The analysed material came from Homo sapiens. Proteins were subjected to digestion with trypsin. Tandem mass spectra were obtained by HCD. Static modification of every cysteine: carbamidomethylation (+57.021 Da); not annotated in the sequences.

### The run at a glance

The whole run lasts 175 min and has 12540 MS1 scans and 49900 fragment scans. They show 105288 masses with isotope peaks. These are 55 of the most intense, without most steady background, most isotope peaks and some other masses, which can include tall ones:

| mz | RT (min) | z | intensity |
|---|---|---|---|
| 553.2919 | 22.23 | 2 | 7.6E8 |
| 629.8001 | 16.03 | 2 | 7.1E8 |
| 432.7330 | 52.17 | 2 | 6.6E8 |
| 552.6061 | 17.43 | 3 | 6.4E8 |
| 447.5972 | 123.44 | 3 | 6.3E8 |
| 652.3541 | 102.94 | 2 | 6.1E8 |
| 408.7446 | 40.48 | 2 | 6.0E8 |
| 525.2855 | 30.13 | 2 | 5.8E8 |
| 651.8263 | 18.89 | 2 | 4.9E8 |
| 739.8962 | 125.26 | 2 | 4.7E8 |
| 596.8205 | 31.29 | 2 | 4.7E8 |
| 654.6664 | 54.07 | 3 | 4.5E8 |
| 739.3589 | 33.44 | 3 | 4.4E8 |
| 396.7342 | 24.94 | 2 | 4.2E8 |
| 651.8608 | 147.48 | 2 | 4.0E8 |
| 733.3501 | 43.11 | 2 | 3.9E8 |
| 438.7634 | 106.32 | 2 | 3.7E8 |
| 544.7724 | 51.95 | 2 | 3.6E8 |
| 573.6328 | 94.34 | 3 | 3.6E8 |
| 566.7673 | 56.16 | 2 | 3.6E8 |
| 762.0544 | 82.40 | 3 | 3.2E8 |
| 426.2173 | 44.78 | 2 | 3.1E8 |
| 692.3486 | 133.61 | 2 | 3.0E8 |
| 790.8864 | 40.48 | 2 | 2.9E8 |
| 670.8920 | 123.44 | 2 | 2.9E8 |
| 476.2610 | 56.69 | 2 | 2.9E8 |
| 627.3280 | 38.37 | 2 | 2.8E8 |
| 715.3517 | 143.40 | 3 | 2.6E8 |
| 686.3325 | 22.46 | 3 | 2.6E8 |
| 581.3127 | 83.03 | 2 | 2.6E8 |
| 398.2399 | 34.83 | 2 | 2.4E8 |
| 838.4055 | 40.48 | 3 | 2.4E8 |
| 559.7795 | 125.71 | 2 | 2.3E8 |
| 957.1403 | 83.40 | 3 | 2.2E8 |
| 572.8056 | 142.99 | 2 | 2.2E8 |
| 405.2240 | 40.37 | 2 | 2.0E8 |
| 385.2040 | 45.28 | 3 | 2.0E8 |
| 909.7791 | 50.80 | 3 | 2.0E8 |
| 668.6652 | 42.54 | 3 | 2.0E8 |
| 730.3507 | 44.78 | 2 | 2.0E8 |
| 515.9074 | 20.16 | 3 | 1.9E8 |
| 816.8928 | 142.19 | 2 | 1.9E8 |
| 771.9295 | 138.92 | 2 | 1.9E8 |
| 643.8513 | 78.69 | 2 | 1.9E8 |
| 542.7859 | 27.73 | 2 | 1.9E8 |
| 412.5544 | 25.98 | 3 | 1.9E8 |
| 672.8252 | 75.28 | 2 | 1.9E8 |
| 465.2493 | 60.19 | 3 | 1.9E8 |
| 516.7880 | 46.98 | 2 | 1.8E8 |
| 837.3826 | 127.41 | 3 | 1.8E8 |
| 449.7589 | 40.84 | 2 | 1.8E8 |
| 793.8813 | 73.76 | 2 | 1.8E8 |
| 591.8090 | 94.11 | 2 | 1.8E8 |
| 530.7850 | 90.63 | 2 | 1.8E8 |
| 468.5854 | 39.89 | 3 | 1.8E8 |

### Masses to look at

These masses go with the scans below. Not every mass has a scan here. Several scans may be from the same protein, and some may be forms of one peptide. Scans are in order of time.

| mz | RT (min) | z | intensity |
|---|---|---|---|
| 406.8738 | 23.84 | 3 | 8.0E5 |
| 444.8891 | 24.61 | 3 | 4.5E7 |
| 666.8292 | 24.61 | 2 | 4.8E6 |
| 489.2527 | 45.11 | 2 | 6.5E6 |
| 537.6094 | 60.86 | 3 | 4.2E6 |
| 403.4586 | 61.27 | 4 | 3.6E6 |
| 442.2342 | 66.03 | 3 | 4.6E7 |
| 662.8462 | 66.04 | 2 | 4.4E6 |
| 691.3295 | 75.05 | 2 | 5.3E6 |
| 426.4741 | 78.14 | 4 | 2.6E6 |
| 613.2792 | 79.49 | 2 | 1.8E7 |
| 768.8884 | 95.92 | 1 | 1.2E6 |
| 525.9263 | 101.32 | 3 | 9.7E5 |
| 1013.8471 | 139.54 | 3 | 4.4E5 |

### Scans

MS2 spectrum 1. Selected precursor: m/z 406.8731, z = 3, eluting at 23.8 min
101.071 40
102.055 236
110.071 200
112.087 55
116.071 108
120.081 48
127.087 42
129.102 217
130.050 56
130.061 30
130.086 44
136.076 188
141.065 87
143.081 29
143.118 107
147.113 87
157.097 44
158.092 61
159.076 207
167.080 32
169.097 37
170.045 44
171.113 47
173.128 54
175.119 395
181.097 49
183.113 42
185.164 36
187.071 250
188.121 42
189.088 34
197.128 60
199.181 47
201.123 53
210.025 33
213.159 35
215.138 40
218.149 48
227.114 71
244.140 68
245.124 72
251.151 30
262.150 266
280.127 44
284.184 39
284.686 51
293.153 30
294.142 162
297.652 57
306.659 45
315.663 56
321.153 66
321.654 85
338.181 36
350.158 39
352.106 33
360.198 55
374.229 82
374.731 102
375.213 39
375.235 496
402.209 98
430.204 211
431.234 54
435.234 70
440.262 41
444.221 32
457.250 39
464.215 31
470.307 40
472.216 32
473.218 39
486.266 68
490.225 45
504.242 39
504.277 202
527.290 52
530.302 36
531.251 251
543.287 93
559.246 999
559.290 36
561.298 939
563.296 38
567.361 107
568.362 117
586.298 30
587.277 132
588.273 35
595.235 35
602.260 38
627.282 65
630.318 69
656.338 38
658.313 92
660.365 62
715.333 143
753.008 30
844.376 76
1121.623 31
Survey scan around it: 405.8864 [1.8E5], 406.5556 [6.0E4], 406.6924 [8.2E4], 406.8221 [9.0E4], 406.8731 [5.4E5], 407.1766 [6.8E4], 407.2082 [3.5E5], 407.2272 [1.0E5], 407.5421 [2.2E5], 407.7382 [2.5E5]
Sequences that fit:
  SRGEEVGELSR: 0.99
From: 2',3'-cyclic-nucleotide 3'-phosphodiesterase (CNP, P09543)
Fragment annotation: 102.055 is imm E, 112.087 is imm R-NH3, 129.102 is int VG-CO, 157.097 is int VG, 158.092 is y1-NH3+, 159.076 is int GE-CO, 173.128 is int LS-CO, 175.119 is y1+, 183.113 is int LS-H2O, 187.071 is int GE, 188.121 is y3++, 201.123 is int LS, 227.114 is b2-NH3+, 244.140 is b2+, 245.124 is y2-NH3+, 262.150 is y2+, 280.127 is b5++, 375.235 is y3+, 402.209 is a4+, 430.204 is b4+, 472.216 is int RGEE, 486.266 is y4-H2O+, 504.277 is y4+, 531.251 is a5+, 543.287 is y5-H2O+, 559.246 is b5+, 561.298 is y5+, 630.318 is a6+, 658.313 is b6+, 660.365 is y6+, 715.333 is b7+, 844.376 is b8+

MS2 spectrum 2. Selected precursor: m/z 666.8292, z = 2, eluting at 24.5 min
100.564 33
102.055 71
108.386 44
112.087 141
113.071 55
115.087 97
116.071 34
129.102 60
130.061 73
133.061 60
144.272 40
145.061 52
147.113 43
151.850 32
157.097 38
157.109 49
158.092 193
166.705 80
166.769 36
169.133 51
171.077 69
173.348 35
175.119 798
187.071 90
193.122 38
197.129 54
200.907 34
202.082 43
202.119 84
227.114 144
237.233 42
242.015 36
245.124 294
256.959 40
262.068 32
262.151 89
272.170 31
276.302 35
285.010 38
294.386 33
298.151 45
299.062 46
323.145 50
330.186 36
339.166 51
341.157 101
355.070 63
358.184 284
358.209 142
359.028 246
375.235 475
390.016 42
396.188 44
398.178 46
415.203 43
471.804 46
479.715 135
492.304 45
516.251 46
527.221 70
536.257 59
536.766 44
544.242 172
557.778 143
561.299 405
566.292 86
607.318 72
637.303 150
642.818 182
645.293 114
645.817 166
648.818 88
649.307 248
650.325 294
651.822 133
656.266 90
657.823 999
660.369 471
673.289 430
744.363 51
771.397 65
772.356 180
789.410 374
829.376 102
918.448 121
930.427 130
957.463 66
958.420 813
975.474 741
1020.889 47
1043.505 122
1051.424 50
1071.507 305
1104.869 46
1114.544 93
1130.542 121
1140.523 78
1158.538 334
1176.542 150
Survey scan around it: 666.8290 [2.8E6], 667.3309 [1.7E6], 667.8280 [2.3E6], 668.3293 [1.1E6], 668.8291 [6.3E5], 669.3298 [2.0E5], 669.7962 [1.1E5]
Relative to scan 1, the neutral mass is about 114.05 Da heavier. The peaks in common include that scan's y1+, y2+, y3+, y5+ and y6+. Shifted by that mass: that scan's b2+ to 358.184 (b4+ here), b4+ to 544.242 (b6+ here), b5+ to 673.289 (b7+ here), b6+ to 772.356 (b8+ here), b7+ to 829.376 (b9+ here).
Sequences that fit:
  GGSRGEEVGELSR: 0.99
From: 2',3'-cyclic-nucleotide 3'-phosphodiesterase (CNP, P09543)
Fragment annotation: 102.055 is imm E, 112.087 is imm R-NH3, 129.102 is int VG-CO, 145.061 is int GS, 157.097 is int VG, 157.109 is y1-H2O+, 158.092 is y1-NH3+, 175.119 is y1+, 187.071 is int GE, 202.082 is b3+, 245.124 is y2-NH3+, 262.151 is y2+, 330.186 is a4+, 341.157 is b4-NH3+, 358.184 is b4+, 358.209 is y3-NH3+, 375.235 is y3+, 398.178 is b5-NH3+, 415.203 is b5+, 479.715 is b10++, 516.251 is a6+, 527.221 is b6-NH3+, 536.257 is b11++, 544.242 is b6+, 557.778 is y10-NH3++, 561.299 is y5+, 566.292 is y10++, 645.293 is a7+, 656.266 is b7-NH3+, 657.823 is p-H2O++, 660.369 is y6+, 673.289 is b7+, 744.363 is a8+, 771.397 is y7-H2O+, 772.356 is b8+, 789.410 is y7+, 829.376 is b9+, 918.448 is y8+, 930.427 is a10+, 957.463 is y9-H2O+, 958.420 is b10+, 975.474 is y9+, 1043.505 is a11+, 1071.507 is b11+, 1114.544 is y10-NH3+, 1130.542 is a12+, 1140.523 is b12-H2O+, 1158.538 is b12+

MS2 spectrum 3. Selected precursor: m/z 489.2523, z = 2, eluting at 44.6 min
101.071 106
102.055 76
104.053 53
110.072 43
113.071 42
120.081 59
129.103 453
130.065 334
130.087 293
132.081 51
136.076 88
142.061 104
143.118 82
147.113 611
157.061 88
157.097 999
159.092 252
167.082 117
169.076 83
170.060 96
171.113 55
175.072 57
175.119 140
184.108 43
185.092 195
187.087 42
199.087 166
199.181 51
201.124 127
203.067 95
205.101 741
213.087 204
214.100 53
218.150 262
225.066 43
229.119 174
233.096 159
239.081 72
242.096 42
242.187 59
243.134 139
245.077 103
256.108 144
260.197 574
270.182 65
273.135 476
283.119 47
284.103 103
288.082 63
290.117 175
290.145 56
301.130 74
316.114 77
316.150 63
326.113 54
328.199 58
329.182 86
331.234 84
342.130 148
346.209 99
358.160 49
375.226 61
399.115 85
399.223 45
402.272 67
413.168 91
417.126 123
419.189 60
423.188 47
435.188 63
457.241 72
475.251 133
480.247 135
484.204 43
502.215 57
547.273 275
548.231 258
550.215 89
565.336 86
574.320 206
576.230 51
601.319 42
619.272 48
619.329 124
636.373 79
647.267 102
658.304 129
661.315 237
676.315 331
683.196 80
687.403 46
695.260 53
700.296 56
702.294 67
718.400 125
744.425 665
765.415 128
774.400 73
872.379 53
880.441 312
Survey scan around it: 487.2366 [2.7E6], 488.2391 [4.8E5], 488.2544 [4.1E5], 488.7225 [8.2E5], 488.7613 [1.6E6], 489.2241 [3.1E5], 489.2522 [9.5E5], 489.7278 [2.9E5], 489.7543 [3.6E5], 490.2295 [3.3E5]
Sequences that fit:
  LEADM(ox)ALAK: 0.85
  QMVETELK: 0.10
More than one sequence is compatible with the scan.
From: Centrosomal protein of 131 kDa (CEP131, Q9UPN4)
Fragment annotation under the best match: 102.055 is imm E, 104.053 is imm M, 129.103 is y1-H2O+, 130.087 is y1-NH3+, 147.113 is y1+, 201.124 is y2-NH3+, 218.150 is y2+, 243.134 is b2+, 331.234 is y3+, 402.272 is y4+, 480.247 is p-H2O++, 576.230 is b5+, 619.272 is a6+, 647.267 is b6+

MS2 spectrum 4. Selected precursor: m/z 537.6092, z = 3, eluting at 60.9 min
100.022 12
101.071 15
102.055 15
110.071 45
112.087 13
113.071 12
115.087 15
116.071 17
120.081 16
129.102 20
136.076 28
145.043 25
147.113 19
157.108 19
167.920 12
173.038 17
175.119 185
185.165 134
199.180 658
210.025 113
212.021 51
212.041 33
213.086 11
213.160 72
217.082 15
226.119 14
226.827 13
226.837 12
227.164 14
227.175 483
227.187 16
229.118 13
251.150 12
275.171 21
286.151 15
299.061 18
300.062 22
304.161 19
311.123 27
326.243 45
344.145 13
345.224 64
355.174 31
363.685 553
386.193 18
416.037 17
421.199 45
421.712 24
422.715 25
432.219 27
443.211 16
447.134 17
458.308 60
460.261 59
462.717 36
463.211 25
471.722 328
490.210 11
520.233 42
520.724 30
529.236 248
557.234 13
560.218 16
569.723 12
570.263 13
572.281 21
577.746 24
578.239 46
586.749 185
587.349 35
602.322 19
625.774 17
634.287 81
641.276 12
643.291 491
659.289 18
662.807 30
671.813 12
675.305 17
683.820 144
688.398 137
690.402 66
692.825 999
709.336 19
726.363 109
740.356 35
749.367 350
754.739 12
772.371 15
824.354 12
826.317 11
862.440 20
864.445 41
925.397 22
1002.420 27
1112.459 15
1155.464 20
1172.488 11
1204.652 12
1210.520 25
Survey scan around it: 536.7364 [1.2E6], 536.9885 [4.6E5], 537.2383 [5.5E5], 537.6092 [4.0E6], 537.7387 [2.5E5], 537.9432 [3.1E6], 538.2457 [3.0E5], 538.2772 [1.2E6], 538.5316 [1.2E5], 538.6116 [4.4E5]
Sequences that fit:
  ILVLDDTN(deam)HERER: 0.99
From: 2',3'-cyclic-nucleotide 3'-phosphodiesterase (CNP, P09543)
Fragment annotation: 102.055 is imm E, 110.071 is imm H, 112.087 is imm R-NH3, 157.108 is y1-H2O+, 175.119 is y1+, 185.165 is int LV-CO, 199.180 is a2+, 213.160 is int LV, 217.082 is int DT, 227.175 is b2+, 229.118 is int LD, 286.151 is y2-H2O+, 304.161 is y2+, 326.243 is b3+, 344.145 is int LDD, 355.174 is y5-NH3++, 363.685 is y5++, 421.199 is y6++, 443.211 is int VLDD, 447.134 is int DDTN(deam), 460.261 is y3+, 462.717 is y7-H2O++, 463.211 is y7-NH3++, 471.722 is y7++, 520.233 is y8-H2O++, 520.724 is y8-NH3++, 529.236 is y8++, 572.281 is y4-NH3+, 577.746 is y9-H2O++, 578.239 is y9-NH3++, 586.749 is y9++, 634.287 is y10-H2O++, 643.291 is y10++, 683.820 is y11-H2O++, 692.825 is y11++, 709.336 is y5-NH3+, 726.363 is y5+, 740.356 is y12-H2O++, 749.367 is y12++, 1155.464 is y9-NH3+, 1172.488 is y9+

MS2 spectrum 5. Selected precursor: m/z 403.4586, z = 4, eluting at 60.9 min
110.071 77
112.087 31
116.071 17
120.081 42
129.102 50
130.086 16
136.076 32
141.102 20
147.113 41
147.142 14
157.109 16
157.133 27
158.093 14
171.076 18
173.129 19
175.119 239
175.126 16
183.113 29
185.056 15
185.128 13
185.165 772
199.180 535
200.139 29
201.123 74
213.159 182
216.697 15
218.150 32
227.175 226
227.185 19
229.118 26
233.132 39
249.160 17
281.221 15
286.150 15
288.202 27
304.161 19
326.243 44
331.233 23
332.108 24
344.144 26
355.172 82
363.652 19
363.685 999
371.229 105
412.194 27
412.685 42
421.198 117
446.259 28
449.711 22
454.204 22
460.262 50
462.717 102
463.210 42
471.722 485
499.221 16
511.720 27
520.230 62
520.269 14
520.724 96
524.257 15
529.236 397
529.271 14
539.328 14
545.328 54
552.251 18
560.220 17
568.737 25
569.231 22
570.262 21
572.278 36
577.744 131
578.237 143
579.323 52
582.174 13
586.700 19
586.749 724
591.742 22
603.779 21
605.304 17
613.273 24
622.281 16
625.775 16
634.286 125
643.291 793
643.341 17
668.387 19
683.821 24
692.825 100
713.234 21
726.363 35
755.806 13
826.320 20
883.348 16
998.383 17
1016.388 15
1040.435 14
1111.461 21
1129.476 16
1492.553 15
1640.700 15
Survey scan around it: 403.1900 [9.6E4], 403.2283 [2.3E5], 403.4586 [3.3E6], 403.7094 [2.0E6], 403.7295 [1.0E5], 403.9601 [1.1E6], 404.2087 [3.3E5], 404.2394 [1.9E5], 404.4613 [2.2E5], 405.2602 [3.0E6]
Same neutral mass as scan 4, in a different charge state and at about the same time. Recurring here: that scan's y5+, y5++, y6++, y7++, y8++, y9++, y10++ and y11++.
Sequences that fit:
  ILVLDDTN(deam)HERER: 0.99
From: 2',3'-cyclic-nucleotide 3'-phosphodiesterase (CNP, P09543)
Fragment annotation: 110.071 is imm H, 112.087 is imm R-NH3, 157.109 is y1-H2O+, 158.093 is y1-NH3+, 175.119 is y1+, 185.165 is int LV-CO, 199.180 is a2+, 201.123 is int LD-CO, 213.159 is int LV, 227.175 is b2+, 229.118 is int LD, 286.150 is y2-H2O+, 304.161 is y2+, 326.243 is b3+, 332.108 is int DDT, 344.144 is int LDD, 355.172 is y5-NH3++, 363.685 is y5++, 412.194 is y6-H2O++, 412.685 is y6-NH3++, 421.198 is y6++, 460.262 is y3+, 462.717 is y7-H2O++, 463.210 is y7-NH3++, 471.722 is y7++, 520.230 is y8-H2O++, 520.724 is y8-NH3++, 529.236 is y8++, 552.251 is int HERE, 572.278 is y4-NH3+, 577.744 is y9-H2O++, 578.237 is y9-NH3++, 586.749 is y9++, 634.286 is y10-H2O++, 643.291 is y10++, 683.821 is y11-H2O++, 692.825 is y11++, 726.363 is y5+, 1040.435 is y8-NH3+

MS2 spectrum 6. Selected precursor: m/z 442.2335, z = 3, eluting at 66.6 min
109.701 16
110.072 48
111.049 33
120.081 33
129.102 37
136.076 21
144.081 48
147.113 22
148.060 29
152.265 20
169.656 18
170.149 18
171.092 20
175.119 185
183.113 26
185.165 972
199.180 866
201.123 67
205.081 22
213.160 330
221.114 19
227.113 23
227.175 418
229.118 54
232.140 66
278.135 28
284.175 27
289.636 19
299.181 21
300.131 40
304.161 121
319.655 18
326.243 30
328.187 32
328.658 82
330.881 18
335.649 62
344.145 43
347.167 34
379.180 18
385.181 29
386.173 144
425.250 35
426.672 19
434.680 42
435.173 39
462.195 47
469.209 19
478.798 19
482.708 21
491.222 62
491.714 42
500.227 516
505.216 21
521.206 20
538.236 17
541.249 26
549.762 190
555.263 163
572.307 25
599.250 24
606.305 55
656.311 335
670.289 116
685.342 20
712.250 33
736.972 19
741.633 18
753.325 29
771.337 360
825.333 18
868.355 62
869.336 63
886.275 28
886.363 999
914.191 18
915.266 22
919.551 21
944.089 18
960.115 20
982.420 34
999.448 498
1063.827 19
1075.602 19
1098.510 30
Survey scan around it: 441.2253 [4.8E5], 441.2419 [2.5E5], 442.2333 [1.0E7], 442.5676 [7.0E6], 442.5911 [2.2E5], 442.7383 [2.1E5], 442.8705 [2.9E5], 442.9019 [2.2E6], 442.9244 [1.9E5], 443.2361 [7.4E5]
Compared with scan 5, this peptide measures about 286.13 Da lighter. Shared peaks include scan 5's b2+, b3+, y1+ and y2+. Shifted by that mass, divided by the ion's charge: scan 5's y6++ to 278.135 (y4++ here), y7++ to 328.658 (y5++ here), y8++ to 386.173 (y6++ here), y10++ to 500.227 (y8++ here), y11++ to 549.762 (y9++ here).
Sequences that fit:
  ILVLDDTNHER: 0.99
From: 2',3'-cyclic-nucleotide 3'-phosphodiesterase (CNP, P09543)
Fragment annotation: 110.072 is imm H, 175.119 is y1+, 185.165 is int LV-CO, 199.180 is a2+, 201.123 is int LD-CO, 213.160 is int LV, 221.114 is y3++, 227.175 is b2+, 229.118 is int LD, 278.135 is y4++, 304.161 is y2+, 319.655 is y5-H2O++, 326.243 is b3+, 328.187 is int VLD, 328.658 is y5++, 344.145 is int LDD, 386.173 is y6++, 434.680 is y7-H2O++, 435.173 is y7-NH3++, 491.222 is y8-H2O++, 491.714 is y8-NH3++, 500.227 is y8++, 538.236 is y4-NH3+, 541.249 is y9-NH3++, 549.762 is y9++, 555.263 is y4+, 606.305 is y10++, 656.311 is y5+, 753.325 is y6-H2O+, 771.337 is y6+, 868.355 is y7-H2O+, 869.336 is y7-NH3+, 886.363 is y7+, 982.420 is y8-NH3+, 999.448 is y8+, 1098.510 is y9+

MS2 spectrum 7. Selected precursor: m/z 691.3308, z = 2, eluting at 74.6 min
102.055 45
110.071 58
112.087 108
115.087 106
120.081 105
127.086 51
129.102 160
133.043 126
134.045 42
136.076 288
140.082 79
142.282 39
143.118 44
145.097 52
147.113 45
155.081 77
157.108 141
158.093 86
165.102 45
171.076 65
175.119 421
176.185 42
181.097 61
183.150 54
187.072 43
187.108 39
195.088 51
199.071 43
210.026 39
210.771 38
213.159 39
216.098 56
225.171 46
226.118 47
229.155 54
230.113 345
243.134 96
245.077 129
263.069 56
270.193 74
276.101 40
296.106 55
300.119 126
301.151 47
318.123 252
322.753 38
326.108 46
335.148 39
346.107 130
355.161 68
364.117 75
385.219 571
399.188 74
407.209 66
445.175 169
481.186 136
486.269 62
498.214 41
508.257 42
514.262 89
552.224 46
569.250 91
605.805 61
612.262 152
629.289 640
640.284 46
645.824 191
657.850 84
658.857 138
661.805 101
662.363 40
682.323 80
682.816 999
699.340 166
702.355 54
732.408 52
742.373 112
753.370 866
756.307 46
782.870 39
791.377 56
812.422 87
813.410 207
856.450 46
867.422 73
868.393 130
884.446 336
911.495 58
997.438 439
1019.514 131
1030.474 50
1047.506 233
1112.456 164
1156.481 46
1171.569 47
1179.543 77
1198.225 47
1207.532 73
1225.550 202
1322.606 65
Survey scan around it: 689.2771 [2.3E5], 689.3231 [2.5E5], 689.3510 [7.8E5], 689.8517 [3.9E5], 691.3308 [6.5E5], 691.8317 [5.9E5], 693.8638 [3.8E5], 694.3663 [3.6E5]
Sequences that fit:
  RLDEDLAAYCR: 0.99
From: 2',3'-cyclic-nucleotide 3'-phosphodiesterase (CNP, P09543)
Fragment annotation: 102.055 is imm E, 112.087 is imm R-NH3, 133.043 is imm C(cam), 136.076 is imm Y, 157.108 is y1-H2O+, 158.093 is y1-NH3+, 175.119 is y1+, 245.077 is int DE, 270.193 is b2+, 318.123 is y2-NH3+, 335.148 is y2+, 385.219 is b3+, 407.209 is b7++, 481.186 is y3-NH3+, 486.269 is a4+, 498.214 is y3+, 514.262 is b4+, 552.224 is y4-NH3+, 569.250 is y4+, 612.262 is b5-NH3+, 629.289 is b5+, 640.284 is y5+, 682.323 is p-H2O++, 682.816 is p-NH3++, 742.373 is b6+, 753.370 is y6+, 813.410 is b7+, 856.450 is a8+, 867.422 is b8-NH3+, 868.393 is y7+, 884.446 is b8+, 997.438 is y8+, 1019.514 is a9+, 1030.474 is b9-NH3+, 1047.506 is b9+, 1112.456 is y9+, 1179.543 is a10+, 1207.532 is b10+, 1225.550 is y10+

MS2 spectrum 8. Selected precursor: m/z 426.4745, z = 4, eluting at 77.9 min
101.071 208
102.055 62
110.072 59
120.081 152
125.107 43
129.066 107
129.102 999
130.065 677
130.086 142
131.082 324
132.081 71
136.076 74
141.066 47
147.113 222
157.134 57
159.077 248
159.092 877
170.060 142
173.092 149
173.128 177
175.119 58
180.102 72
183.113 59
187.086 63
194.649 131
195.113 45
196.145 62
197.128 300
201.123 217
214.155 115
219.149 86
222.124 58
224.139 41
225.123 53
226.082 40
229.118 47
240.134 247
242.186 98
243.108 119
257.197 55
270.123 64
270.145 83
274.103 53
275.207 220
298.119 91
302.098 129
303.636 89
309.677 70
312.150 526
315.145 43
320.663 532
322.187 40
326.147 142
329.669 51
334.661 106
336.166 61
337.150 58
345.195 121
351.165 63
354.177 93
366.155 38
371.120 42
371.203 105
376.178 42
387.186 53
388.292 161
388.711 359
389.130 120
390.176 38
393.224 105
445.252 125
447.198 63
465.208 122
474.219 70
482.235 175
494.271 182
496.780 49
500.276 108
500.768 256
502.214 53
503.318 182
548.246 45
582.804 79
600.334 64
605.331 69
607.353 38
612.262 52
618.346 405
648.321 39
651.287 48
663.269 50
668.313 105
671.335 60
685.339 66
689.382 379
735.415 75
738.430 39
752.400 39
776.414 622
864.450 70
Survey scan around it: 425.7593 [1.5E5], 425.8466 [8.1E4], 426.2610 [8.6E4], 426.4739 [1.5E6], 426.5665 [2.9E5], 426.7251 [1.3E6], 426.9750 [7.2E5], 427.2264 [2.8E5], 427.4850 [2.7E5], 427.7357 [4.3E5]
Sequences that fit:
  EKNQWQLSADDLKK: 0.99
From: 2',3'-cyclic-nucleotide 3'-phosphodiesterase (CNP, P09543)
Fragment annotation: 101.071 is imm Q, 102.055 is a1+, 129.102 is y1-H2O+, 130.086 is y1-NH3+, 147.113 is y1+, 159.092 is imm W, 194.649 is y3++, 240.134 is b2-H2O+, 257.197 is y2-H2O+, 274.103 is int SAD, 275.207 is y2+, 302.098 is int ADD, 309.677 is y5++, 334.661 is b5-H2O++, 345.195 is y6++, 354.177 is b3-H2O+, 371.203 is int KNQ, 387.186 is int LSAD, 388.292 is y3+, 388.711 is y7++, 389.130 is int SADD, 445.252 is y8++, 482.235 is b4-H2O+, 500.276 is y9-H2O++, 500.768 is y9-NH3++, 503.318 is y4+, 600.334 is y5-H2O+, 618.346 is y5+, 668.313 is b5-H2O+, 689.382 is y6+, 776.414 is y7+

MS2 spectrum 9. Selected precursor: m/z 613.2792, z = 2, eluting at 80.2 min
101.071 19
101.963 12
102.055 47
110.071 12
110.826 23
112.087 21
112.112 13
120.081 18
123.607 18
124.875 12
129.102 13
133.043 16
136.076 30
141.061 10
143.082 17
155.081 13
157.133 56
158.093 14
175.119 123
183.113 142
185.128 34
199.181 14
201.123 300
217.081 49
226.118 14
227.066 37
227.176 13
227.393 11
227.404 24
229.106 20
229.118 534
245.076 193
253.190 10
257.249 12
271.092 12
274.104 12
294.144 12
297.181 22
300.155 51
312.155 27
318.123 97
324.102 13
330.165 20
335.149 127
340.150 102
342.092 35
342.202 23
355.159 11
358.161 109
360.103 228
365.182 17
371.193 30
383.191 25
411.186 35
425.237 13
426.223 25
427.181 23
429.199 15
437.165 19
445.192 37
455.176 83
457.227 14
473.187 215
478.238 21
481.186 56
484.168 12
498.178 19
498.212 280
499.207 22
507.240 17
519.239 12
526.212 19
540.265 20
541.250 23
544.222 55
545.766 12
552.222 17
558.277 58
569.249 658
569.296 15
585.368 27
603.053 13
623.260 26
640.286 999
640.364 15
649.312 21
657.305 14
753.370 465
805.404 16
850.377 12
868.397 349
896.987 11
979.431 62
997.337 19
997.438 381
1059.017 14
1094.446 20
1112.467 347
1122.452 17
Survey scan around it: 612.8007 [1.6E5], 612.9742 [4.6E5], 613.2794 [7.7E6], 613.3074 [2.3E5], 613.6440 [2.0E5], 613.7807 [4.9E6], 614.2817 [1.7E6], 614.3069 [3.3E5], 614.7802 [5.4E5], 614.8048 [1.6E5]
Against scan 7, the neutral mass is about 156.10 Da lighter. Shared peaks include scan 7's y2+, y3+, y4+, y5+, y6+, y7+, y8+ and y9+. Shifted by that mass: scan 7's b3+ to 229.118 (b2+ here), b4+ to 358.161 (b3+ here), b5+ to 473.187 (b4+ here), b7+ to 657.305 (b6+ here).
Sequences that fit:
  LDEDLAAYCR: 0.99
From: 2',3'-cyclic-nucleotide 3'-phosphodiesterase (CNP, P09543)
Fragment annotation: 102.055 is imm E, 112.087 is imm R-NH3, 133.043 is imm C(cam), 136.076 is imm Y, 143.082 is int AA, 157.133 is int LA-CO, 158.093 is y1-NH3+, 175.119 is y1+, 185.128 is int LA, 201.123 is a2+, 217.081 is int DE-CO, 227.066 is int DE-H2O, 229.118 is b2+, 245.076 is int DE, 300.155 is int DLA, 318.123 is y2-NH3+, 324.102 is int YC, 330.165 is a3+, 335.149 is y2+, 340.150 is b3-H2O+, 342.092 is int DED-H2O, 358.161 is b3+, 360.103 is int DED, 371.193 is int DLAA, 429.199 is int EDLA, 445.192 is a4+, 455.176 is b4-H2O+, 473.187 is b4+, 481.186 is y3-NH3+, 498.212 is y3+, 552.222 is y4-NH3+, 569.249 is y4+, 623.260 is y5-NH3+, 640.286 is y5+, 657.305 is b6+, 753.370 is y6+, 868.397 is y7+, 979.431 is y8-H2O+, 997.438 is y8+, 1094.446 is y9-H2O+, 1112.467 is y9+

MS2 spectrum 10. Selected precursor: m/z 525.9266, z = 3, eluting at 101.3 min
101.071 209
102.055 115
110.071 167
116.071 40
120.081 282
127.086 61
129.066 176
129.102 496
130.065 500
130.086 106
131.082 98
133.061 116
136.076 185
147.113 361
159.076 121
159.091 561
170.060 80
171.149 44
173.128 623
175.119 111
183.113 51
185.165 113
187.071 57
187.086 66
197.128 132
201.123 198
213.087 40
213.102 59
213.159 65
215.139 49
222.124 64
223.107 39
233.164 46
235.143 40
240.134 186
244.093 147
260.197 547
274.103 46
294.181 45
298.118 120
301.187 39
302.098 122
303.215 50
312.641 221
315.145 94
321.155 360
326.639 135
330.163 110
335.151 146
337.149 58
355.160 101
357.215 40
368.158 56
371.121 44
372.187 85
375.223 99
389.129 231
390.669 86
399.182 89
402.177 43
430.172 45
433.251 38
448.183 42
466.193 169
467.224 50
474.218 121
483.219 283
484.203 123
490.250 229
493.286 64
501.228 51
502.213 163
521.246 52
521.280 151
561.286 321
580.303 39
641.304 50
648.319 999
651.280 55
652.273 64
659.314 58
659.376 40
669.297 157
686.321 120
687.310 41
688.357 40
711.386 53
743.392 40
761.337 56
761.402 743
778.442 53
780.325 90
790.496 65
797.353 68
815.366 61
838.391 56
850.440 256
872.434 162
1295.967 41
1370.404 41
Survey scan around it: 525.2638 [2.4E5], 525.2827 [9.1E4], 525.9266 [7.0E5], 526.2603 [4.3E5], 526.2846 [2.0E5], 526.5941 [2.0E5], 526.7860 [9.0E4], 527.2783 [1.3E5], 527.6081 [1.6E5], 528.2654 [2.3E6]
Sequences that fit:
  EKNQ(deam)WQLSADDLK: 0.65
  EKN(deam)QWQLSADDLK: 0.35
Same sequence; the site is what is uncertain.
From: 2',3'-cyclic-nucleotide 3'-phosphodiesterase (CNP, P09543)
Fragment annotation under the best match: 101.071 is imm Q, 102.055 is a1+, 129.102 is y1-H2O+, 130.086 is y1-NH3+, 131.082 is int SA-CO, 147.113 is y1+, 159.076 is int SA, 159.091 is imm W, 173.128 is int LS-CO, 183.113 is int LS-H2O, 187.071 is int AD, 201.123 is int LS, 240.134 is b2-H2O+, 244.093 is int NQ(deam), 260.197 is y2+, 274.103 is int SAD, 302.098 is int ADD, 315.145 is int WQ, 335.151 is b5-H2O++, 355.160 is b3-NH3+, 357.215 is y3-H2O+, 372.187 is b3+, 375.223 is y3+, 389.129 is int SADD, 399.182 is b6-H2O++, 430.172 is int NQ(deam)W, 483.219 is b4-H2O+, 484.203 is b4-NH3+, 490.250 is y4+, 501.228 is b4+, 561.286 is y5+, 648.319 is y6+, 659.314 is a5+, 669.297 is b5-H2O+, 687.310 is b5+, 743.392 is y7-H2O+, 761.402 is y7+, 797.353 is b6-H2O+, 815.366 is b6+, 872.434 is y8-NH3+

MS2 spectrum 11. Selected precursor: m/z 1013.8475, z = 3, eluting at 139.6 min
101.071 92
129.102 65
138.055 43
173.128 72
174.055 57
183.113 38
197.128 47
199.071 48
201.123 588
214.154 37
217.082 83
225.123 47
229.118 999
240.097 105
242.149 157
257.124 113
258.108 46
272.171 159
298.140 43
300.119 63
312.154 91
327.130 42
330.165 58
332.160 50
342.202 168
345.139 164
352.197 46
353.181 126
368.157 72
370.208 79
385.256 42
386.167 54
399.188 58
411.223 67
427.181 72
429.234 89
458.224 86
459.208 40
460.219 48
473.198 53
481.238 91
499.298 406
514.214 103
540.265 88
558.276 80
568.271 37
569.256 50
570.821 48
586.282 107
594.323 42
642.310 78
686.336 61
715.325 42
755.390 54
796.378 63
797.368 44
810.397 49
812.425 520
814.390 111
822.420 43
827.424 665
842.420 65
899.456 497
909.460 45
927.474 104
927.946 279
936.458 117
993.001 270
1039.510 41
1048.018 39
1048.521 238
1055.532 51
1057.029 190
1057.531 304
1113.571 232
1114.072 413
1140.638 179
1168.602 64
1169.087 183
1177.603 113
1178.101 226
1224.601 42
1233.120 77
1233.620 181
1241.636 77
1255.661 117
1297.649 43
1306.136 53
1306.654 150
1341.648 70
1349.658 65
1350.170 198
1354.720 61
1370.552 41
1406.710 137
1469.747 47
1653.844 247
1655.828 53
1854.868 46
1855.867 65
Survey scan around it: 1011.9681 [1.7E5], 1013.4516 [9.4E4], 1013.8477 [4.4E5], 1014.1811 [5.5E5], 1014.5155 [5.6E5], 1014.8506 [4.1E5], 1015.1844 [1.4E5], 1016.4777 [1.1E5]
Sequences that fit:
  VELSEQQLQLW(diox)PSDVDKLSPTDNLPR: 0.90
From: 2',3'-cyclic-nucleotide 3'-phosphodiesterase (CNP, P09543)
Fragment annotation: 101.071 is imm Q, 199.071 is int SE-H2O, 201.123 is a2+, 214.154 is int QL-CO, 217.082 is int SE, 229.118 is b2+, 240.097 is int EQ-H2O, 242.149 is int QL, 257.124 is int QQ, 258.108 is int EQ, 272.171 is y2+, 300.119 is int PSD, 312.154 is int ELS-H2O, 327.130 is int SEQ-H2O, 330.165 is int ELS, 332.160 is int LW(diox), 342.202 is b3+, 345.139 is int SEQ, 368.157 is int EQQ-H2O, 370.208 is int QQL, 385.256 is y3+, 386.167 is int EQQ, 399.188 is int PSDV, 411.223 is b4-H2O+, 429.234 is b4+, 458.224 is int LSEQ, 459.208 is int ELSE, 460.219 is int QLW(diox), 473.198 is int SEQQ, 499.298 is y4+, 514.214 is int PSDVD, 540.265 is b5-H2O+, 558.276 is b5+, 570.821 is y10++, 642.310 is int PSDVDK, 686.336 is b6+, 796.378 is b7-H2O+, 797.368 is b7-NH3+, 812.425 is y7+, 814.390 is b7+, 827.424 is y15++, 899.456 is y8+, 909.460 is b8-H2O+, 927.474 is b8+, 927.946 is y16-NH3++, 936.458 is y16++, 993.001 is y17++, 1048.018 is y18-H2O++, 1048.521 is y18-NH3++, 1055.532 is b9+, 1057.029 is y18++, 1057.531 is y18++ isotope, 1113.571 is y19++, 1114.072 is y19++ isotope, 1140.638 is y10+, 1169.087 is y20-NH3++, 1177.603 is y20++, 1178.101 is y20++ isotope, 1233.120 is y21-NH3++, 1233.620 is y21-NH3++ isotope, 1241.636 is y21++, 1255.661 is y11+, 1297.649 is y22-NH3++, 1349.658 is y23++, 1350.170 is y23++ isotope, 1354.720 is y12+, 1469.747 is y13+, 1653.844 is y15+, 1854.868 is y16-NH3+, 1855.867 is y16-NH3+ isotope

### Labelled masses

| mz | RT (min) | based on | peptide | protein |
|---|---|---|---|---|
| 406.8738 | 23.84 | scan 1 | SRGEEVGELSR | CNP |
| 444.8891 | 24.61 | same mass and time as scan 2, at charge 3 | GGSRGEEVGELSR | CNP |
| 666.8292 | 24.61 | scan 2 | GGSRGEEVGELSR | CNP |
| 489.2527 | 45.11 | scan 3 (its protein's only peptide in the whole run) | LEADM(ox)ALAK | CEP131 (rests on one peptide) |
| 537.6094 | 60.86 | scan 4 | ILVLDDTN(deam)HERER | CNP |
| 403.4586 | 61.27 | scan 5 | ILVLDDTN(deam)HERER | CNP |
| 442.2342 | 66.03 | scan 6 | ILVLDDTNHER | CNP |
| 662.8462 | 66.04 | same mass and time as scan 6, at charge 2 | ILVLDDTNHER | CNP |
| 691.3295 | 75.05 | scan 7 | RLDEDLAAYCR | CNP |
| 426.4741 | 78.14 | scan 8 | EKNQWQLSADDLKK | CNP |
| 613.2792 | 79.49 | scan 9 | LDEDLAAYCR | CNP |
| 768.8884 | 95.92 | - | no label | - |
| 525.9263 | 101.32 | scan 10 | EKNQ(deam)WQLSADDLK (site uncertain) | CNP |
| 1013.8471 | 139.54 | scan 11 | VELSEQQLQLW(diox)PSDVDKLSPTDNLPR | CNP |

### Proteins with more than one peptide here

- Scans 1, 2, 4, 5, 6, 7, 8, 9, 10 and 11: 9 peptides of 2',3'-cyclic-nucleotide 3'-phosphodiesterase (CNP, P09543). These scans cover residues 102-112, 118-130, 163-176, 300-325 and 357-369 of its 421 residues.